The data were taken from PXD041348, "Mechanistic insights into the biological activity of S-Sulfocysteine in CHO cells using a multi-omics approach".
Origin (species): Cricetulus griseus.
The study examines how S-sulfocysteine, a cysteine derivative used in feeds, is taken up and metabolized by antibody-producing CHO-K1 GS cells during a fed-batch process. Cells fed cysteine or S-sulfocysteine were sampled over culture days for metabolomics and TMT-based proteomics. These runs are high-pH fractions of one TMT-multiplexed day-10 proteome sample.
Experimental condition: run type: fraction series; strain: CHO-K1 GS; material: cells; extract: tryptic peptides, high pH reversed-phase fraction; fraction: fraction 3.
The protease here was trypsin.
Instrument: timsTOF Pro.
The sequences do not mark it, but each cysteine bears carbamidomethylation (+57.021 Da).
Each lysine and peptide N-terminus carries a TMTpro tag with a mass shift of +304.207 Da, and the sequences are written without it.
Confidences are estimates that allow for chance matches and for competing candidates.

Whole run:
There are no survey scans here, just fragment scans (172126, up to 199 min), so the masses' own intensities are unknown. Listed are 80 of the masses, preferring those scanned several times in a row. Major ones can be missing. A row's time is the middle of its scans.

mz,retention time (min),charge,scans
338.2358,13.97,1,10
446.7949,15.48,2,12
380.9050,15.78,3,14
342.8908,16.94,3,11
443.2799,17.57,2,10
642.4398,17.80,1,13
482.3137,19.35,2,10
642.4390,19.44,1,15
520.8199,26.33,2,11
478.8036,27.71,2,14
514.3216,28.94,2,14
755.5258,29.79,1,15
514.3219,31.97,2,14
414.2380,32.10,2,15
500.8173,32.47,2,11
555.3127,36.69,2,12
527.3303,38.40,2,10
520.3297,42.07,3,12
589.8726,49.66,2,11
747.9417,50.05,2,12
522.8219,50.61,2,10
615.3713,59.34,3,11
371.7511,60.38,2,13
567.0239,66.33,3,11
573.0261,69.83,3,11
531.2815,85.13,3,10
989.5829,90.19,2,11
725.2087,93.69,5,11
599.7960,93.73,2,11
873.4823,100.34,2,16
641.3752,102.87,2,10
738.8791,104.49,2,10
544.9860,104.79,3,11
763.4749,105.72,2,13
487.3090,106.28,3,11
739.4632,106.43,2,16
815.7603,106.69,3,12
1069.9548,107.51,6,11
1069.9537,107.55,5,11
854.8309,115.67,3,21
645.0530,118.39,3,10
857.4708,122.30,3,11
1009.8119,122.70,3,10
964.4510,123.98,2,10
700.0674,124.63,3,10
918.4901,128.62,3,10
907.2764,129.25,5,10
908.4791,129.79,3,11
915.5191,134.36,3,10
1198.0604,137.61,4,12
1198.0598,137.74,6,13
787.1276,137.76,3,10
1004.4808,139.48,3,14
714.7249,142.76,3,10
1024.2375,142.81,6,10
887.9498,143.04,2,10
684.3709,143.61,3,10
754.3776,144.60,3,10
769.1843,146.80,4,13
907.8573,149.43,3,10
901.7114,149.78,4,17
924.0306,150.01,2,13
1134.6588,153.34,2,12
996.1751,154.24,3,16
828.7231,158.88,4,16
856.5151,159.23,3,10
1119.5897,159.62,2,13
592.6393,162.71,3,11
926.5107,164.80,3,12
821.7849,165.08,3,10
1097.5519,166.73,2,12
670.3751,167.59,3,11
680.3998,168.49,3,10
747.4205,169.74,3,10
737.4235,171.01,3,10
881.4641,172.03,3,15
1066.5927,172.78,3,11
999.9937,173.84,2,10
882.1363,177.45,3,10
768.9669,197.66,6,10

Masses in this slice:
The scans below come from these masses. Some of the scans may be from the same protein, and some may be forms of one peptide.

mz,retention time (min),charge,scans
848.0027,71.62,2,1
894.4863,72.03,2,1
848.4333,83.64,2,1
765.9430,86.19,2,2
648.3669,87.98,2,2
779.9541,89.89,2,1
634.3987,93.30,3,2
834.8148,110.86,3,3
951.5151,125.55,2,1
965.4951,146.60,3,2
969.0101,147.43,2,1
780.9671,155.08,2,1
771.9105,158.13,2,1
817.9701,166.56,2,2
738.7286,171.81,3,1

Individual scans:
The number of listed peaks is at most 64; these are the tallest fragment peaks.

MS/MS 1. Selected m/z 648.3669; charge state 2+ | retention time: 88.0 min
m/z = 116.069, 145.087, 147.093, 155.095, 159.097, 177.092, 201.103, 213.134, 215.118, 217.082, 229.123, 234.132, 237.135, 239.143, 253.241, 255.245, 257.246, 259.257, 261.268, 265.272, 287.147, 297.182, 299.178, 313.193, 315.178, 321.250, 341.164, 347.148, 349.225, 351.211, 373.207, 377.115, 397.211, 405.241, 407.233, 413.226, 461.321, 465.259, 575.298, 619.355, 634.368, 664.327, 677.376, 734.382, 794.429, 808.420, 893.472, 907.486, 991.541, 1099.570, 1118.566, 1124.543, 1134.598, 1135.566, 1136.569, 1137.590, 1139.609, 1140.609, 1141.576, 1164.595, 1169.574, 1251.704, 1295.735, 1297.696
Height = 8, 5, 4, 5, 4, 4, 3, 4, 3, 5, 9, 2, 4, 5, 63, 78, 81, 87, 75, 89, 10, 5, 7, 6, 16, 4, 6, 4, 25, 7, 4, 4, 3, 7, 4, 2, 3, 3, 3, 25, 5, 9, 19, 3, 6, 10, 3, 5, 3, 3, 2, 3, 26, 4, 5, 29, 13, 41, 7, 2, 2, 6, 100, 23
Proposed peptides:
1) GVTDMVITR	90%
From: 2-oxoglutarate and iron-dependent oxygenase domain-containing protein 3 isoform X1 (Ogfod3, A0A9J7GA71)
Explained peaks: y5 = 619.355 | b4 = 677.376 | b5 = 808.420 | b6 = 907.486 | y6 = 734.382

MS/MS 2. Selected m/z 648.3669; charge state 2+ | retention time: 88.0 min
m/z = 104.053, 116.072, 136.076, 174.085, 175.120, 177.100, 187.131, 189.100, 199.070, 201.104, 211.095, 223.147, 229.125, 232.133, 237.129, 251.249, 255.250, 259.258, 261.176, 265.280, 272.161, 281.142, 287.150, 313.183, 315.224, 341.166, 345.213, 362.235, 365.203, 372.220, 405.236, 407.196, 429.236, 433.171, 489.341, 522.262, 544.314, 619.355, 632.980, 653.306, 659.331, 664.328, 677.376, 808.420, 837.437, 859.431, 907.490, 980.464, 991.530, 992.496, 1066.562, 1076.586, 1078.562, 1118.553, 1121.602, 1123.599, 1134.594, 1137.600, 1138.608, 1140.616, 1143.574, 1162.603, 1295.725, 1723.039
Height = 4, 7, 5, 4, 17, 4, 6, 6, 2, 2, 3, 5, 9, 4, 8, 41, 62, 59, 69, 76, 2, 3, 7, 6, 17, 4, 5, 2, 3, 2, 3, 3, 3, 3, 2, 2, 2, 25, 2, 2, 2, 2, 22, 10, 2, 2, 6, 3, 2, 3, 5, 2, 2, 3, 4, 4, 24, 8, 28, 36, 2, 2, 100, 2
Same precursor as scan 1 and at about the same time. Recurring here: scan 1's b4, b5, b6 and y5.
Proposed peptides:
1) GVTDMVITR	90%
From: 2-oxoglutarate and iron-dependent oxygenase domain-containing protein 3 isoform X1 (Ogfod3, A0A9J7GA71)
Explained peaks: precursor = 1295.725 | y5 = 619.355 | b4 = 677.376 | y1 = 175.120 | b5 = 808.420 | b6 = 907.490 | b8 = 1121.602 | imm M = 104.053 | b1 = 362.235 | y3-17 = 372.220

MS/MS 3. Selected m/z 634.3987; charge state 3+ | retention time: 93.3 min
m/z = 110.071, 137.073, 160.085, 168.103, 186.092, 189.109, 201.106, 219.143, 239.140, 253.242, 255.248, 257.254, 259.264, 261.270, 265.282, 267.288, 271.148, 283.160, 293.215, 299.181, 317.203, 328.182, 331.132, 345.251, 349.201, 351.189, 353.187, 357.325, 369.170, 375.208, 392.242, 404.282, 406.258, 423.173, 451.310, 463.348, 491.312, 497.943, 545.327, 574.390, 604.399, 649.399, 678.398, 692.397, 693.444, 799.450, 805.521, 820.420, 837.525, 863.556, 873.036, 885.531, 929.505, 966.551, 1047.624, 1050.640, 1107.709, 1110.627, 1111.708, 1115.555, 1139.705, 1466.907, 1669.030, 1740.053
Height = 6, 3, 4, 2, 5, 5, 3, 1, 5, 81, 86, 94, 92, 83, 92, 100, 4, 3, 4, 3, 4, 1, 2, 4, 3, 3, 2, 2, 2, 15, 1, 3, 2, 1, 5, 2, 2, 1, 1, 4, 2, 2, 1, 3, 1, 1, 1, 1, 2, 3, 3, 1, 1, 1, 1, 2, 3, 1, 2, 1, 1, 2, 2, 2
Proposed peptides:
1) VSIGKDELK	90%
From: Negative elongation factor complex member C/D, Th1l (A0A8C2MF80)
Explained peaks: b1 = 404.282 | y6^2+ = 649.399 | b2 = 491.312 | b3 = 604.399 | y3 = 693.444

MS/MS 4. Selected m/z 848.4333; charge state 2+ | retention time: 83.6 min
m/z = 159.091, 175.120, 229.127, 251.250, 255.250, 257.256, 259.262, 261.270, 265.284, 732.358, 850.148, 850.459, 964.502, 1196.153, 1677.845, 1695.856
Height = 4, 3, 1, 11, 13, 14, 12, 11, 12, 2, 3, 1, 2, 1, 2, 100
Proposed peptides:
1) LGTWSDTSSGGPAR	60%
From: Protein transport protein Sec61 subunit alpha isoform X2 (Sec61a1, A0A8C2MAA1), if the peptide is right
Explained peaks: precursor = 1695.856 | imm W = 159.091 | y1 = 175.120 | y8 = 732.358 | b6 = 964.502 | y2-17 = 229.127

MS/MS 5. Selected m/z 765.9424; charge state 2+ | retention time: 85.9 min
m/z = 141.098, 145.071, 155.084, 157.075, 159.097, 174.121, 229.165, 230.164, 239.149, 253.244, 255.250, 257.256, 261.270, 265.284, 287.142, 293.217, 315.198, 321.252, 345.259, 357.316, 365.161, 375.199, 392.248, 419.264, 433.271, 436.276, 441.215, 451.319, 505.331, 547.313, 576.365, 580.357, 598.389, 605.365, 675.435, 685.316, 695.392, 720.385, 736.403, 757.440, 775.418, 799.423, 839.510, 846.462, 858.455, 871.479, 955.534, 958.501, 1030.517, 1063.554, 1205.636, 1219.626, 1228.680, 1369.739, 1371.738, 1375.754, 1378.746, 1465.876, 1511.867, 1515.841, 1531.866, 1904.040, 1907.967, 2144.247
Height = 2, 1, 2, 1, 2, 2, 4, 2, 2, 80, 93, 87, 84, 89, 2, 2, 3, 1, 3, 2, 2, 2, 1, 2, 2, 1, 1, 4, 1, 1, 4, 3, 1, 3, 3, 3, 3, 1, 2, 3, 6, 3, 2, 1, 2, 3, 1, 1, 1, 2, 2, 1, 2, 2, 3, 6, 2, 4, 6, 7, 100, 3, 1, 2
Proposed peptides:
1) NQIDASFK	90%
From: Glomulin isoform X1 (Glmn, A0A9J7GB95)
Explained peaks: b4 = 775.418 | y1 = 451.319 | y5 = 871.479 | precursor-17^2+ = 757.440 | b1 = 419.264 | b7-17 = 1063.554 | b5 = 846.462 | b2 = 547.313 | y2 = 598.389

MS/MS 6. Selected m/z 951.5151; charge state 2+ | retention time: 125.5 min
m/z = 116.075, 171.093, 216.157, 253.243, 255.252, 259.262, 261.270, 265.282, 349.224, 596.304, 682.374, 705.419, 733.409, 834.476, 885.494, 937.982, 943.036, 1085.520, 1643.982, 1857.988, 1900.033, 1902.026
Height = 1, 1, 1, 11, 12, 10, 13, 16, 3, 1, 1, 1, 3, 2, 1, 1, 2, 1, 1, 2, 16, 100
Proposed peptides: not identified

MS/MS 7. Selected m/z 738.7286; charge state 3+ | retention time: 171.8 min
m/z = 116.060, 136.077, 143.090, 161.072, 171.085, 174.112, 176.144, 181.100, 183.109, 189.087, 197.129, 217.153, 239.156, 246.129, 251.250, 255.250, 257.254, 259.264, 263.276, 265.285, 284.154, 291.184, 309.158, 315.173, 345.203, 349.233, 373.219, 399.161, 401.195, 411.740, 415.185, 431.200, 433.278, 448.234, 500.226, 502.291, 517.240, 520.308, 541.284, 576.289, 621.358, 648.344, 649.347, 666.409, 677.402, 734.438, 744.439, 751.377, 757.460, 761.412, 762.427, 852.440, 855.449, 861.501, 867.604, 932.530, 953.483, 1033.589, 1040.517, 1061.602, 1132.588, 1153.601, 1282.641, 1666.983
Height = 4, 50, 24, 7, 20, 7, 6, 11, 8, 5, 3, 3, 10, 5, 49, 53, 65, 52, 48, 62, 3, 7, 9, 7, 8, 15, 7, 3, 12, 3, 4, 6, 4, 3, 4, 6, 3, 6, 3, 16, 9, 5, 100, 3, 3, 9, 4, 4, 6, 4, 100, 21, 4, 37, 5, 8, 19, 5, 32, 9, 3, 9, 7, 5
Proposed peptides:
1) GASELVAELSTLYQCIR	99%
From: Negative elongation factor complex member C/D, Th1l (A0A8C2MF80)
Explained peaks: b5 = 762.427 | b4 = 649.347 | imm Y = 136.077 | b6 = 861.501 | y8 = 1040.517 | y6 = 852.440 | y7 = 953.483 | y4 = 576.289 | a5 = 734.438 | y9 = 1153.601 | b7 = 932.530 | y10 = 1282.641 | b3 = 520.308 | b3-18 = 502.291 | y3-17 = 431.200 | int. ST = 189.087 | b2 = 433.278 | y3 = 448.234

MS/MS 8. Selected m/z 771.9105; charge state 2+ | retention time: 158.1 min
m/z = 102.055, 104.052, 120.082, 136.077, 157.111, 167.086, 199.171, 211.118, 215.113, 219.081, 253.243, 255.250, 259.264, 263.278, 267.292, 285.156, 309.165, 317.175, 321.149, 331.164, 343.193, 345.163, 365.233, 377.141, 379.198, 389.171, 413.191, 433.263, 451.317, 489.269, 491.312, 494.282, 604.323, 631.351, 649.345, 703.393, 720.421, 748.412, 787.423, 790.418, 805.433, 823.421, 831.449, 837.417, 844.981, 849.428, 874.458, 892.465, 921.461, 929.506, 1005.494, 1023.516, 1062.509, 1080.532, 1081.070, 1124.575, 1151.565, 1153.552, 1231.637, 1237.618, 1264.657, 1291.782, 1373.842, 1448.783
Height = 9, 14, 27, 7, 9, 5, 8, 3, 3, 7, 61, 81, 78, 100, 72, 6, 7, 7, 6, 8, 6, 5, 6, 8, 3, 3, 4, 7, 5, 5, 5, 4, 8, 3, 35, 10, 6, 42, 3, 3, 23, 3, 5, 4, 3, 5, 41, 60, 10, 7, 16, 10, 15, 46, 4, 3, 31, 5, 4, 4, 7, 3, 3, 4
Proposed peptides:
1) QSEVGSMGALLF	98%
From: Protein transport protein Sec61 subunit alpha isoform X2 (Sec61a1, A0A8C2MAA1)
Explained peaks: b6 = 892.465 | b8 = 1080.532 | b4 = 748.412 | b6-18 = 874.458 | b3 = 649.345 | b9 = 1151.565 | imm F = 120.082 | b5 = 805.433 | b7-18 = 1005.494 | b8-18 = 1062.509 | imm M = 104.052 | b7 = 1023.516 | imm E = 102.055 | b10 = 1264.657 | a4 = 720.421 | b5-18 = 787.423

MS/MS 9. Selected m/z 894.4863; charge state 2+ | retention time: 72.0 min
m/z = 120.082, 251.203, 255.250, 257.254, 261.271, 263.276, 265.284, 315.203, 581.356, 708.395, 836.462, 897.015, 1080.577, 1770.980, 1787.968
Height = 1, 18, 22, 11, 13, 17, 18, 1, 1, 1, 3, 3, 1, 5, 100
Proposed peptides:
1) QFQQGAAGNMK	60%
From: Signal recognition particle 54 kDa protein (H671_5g14939, A0A061I014), if the peptide is right
Explained peaks: precursor = 1787.968 | b4 = 836.462 | b3 = 708.395 | imm F = 120.082 | y8 = 1080.577

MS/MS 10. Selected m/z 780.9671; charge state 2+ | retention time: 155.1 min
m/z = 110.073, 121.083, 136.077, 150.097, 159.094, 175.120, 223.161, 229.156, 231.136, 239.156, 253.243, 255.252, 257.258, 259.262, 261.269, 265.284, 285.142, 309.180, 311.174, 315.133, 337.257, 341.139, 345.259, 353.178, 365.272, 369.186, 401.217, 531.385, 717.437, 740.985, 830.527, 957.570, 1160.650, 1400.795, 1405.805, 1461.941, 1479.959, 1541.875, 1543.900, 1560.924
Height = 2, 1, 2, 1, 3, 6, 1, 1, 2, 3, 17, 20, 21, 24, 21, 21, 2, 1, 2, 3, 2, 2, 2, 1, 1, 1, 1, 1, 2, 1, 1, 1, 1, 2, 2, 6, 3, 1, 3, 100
Proposed peptides:
1) GLELLENSLLR	90%
From: Glomulin isoform X1 (Glmn, A0A9J7GB95)
Explained peaks: precursor = 1560.924 | y1 = 175.120 | b4 = 717.437 | y8 = 957.570 | b8 = 1160.650 | b5 = 830.527

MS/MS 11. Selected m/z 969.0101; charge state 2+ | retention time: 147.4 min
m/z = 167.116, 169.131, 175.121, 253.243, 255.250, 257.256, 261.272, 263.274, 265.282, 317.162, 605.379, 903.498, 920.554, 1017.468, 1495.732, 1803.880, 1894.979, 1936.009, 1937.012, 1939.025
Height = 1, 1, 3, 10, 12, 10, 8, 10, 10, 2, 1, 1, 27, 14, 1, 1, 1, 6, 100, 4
Proposed peptides:
1) MFTSMDPPPVELIR	60%
From: Negative elongation factor complex member C/D, Th1l (A0A8C2MF80), if the peptide is right
Explained peaks: precursor = 1937.012 | y8 = 920.554 | b6 = 1017.468 | y1 = 175.121

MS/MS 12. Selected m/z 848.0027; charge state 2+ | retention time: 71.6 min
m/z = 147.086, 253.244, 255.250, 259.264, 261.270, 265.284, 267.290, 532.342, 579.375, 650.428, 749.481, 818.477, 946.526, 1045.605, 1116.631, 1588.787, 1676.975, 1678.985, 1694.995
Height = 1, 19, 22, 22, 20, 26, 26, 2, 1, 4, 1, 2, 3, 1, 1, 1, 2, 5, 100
Proposed peptides:
1) NLSQAQVAQK	90%
From: Nondiscriminating glutamyl-tRNA synthetase EARS2, mitochondrial (Ears2, G3IIV1)
Explained peaks: precursor = 1694.995 | y3 = 650.428 | b6 = 946.526 | b2 = 532.342 | b5 = 818.477 | y2 = 579.375 | y4 = 749.481 | b8 = 1116.631 | b7 = 1045.605

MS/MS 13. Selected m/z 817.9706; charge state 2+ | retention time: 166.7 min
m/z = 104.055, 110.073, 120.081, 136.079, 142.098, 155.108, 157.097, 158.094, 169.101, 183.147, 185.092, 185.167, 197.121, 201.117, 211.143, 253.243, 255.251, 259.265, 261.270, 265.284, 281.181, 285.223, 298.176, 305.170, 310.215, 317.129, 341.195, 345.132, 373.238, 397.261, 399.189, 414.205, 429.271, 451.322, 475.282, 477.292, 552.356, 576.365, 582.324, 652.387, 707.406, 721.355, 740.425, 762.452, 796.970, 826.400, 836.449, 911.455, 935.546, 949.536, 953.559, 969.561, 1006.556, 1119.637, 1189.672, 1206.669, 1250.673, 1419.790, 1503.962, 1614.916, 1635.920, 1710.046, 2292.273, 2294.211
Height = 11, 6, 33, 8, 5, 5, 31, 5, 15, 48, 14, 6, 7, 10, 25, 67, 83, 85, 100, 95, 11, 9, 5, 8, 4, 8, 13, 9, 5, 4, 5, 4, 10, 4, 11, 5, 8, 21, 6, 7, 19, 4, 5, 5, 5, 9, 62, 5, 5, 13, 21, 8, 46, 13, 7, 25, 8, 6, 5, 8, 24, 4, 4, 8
Proposed peptides:
1) GTLMELGISPIVT	99%
From: Protein transport protein Sec61 subunit alpha isoform X2 (Sec61a1, A0A8C2MAA1)
Explained peaks: b5 = 836.449 | b7 = 1006.556 | b9 = 1206.669 | b3 = 576.365 | b4 = 707.406 | b8 = 1119.637 | b6 = 949.536 | y4 = 429.271

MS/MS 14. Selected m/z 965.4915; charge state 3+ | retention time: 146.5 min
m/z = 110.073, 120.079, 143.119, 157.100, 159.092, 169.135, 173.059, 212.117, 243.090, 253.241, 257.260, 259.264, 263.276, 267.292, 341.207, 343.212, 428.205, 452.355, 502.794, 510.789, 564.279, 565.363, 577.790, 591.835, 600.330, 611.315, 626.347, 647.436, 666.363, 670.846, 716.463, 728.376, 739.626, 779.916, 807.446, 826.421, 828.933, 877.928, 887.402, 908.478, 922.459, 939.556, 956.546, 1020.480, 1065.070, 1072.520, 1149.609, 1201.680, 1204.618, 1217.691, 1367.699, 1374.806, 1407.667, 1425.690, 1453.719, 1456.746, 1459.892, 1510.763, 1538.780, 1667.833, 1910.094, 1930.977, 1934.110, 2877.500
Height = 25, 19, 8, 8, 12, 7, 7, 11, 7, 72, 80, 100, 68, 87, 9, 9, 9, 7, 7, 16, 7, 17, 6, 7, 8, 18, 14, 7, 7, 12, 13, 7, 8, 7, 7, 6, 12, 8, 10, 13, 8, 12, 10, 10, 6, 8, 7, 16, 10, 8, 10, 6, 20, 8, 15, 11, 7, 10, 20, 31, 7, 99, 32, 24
Proposed peptides: not identified

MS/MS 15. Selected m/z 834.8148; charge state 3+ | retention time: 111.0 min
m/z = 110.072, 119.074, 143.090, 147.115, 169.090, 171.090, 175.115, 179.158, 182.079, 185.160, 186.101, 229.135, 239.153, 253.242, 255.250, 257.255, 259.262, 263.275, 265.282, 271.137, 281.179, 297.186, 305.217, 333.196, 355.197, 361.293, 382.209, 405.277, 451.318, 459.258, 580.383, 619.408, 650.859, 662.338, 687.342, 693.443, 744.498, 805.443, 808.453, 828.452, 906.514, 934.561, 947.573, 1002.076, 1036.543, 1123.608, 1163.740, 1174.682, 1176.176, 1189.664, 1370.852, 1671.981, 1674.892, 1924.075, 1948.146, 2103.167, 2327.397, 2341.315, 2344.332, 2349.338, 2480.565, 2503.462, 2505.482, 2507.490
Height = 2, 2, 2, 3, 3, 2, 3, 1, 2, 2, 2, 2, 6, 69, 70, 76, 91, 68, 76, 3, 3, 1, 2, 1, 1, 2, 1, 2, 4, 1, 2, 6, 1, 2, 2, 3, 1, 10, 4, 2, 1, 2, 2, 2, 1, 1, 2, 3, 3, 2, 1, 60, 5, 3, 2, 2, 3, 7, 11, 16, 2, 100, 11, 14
Proposed peptides: unassigned

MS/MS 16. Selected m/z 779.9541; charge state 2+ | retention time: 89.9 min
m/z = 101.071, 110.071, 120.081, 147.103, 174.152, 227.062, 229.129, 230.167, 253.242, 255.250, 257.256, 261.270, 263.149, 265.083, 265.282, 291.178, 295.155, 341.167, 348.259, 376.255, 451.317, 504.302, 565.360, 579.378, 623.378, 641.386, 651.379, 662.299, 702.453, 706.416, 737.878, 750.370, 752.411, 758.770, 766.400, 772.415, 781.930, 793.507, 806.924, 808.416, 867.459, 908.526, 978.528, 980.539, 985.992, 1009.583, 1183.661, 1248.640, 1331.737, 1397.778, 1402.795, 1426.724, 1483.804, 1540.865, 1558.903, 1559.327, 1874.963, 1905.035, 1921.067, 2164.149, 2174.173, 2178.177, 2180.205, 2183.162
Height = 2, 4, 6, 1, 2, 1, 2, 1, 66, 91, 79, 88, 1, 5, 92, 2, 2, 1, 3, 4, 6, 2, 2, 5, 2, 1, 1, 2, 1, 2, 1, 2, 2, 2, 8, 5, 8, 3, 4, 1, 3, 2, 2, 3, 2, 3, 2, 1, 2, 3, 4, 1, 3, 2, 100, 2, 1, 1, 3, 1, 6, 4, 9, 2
Proposed peptides:
1) AQFDTLQK	90%
From: Tyrosine-protein kinase (Yes1, G3IFY3)
Explained peaks: precursor = 1558.903 | b4 = 766.400 | imm F = 120.081 | y1 = 451.317 | y2 = 579.378 | b1 = 376.255 | b6 = 980.539 | a1 = 348.259 | b5 = 867.459 | y4 = 793.507 | imm Q = 101.071 | y7 = 1183.661 | a3 = 623.378 | y5 = 908.526 | b2 = 504.302 | b3 = 651.379

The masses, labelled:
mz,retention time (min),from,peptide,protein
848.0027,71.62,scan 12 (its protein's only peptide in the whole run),NLSQAQVAQK,Ears2 (rests on one peptide)
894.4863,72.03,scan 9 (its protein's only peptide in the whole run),QFQQGAAGNMK (uncertain),"Signal recognition particle 54 kDa protein (A0A061I014), if the peptide is right (rests on one peptide)"
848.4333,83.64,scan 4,LGTWSDTSSGGPAR (uncertain),"Sec61a1, if the peptide is right"
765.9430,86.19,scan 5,NQIDASFK,Glmn
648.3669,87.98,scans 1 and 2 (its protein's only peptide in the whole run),GVTDMVITR,Ogfod3 (rests on one peptide)
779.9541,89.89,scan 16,AQFDTLQK,Yes1
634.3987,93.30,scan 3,VSIGKDELK,"Negative elongation factor complex member C/D, Th1l (A0A8C2MF80)"
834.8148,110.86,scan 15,unlabelled,-
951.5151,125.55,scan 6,unlabelled,-
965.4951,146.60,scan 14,unlabelled,-
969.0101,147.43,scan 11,MFTSMDPPPVELIR (uncertain),"Negative elongation factor complex member C/D, Th1l (A0A8C2MF80), if the peptide is right"
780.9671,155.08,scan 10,GLELLENSLLR,Glmn
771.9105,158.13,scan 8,QSEVGSMGALLF,Sec61a1
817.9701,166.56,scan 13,GTLMELGISPIVT,Sec61a1
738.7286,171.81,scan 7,GASELVAELSTLYQCIR,"Negative elongation factor complex member C/D, Th1l (A0A8C2MF80)"

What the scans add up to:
- Scans 3 and 7: 2 peptides of Negative elongation factor complex member C/D, Th1l (A0A8C2MF80). These scans cover residues 396-404 and 423-439 of its 610 residues. Scan 11 may belong here too.
- Scans 5 and 10: 2 peptides of Glomulin isoform X1 (Glmn, A0A9J7GB95). These scans cover residues 361-371 and 452-459 of its 623 residues.
- Scans 8 and 13: 2 peptides of Protein transport protein Sec61 subunit alpha isoform X2 (Sec61a1, A0A8C2MAA1). These scans cover residues 74-86 and 465-476 of its 476 residues. Scan 4 may belong here too.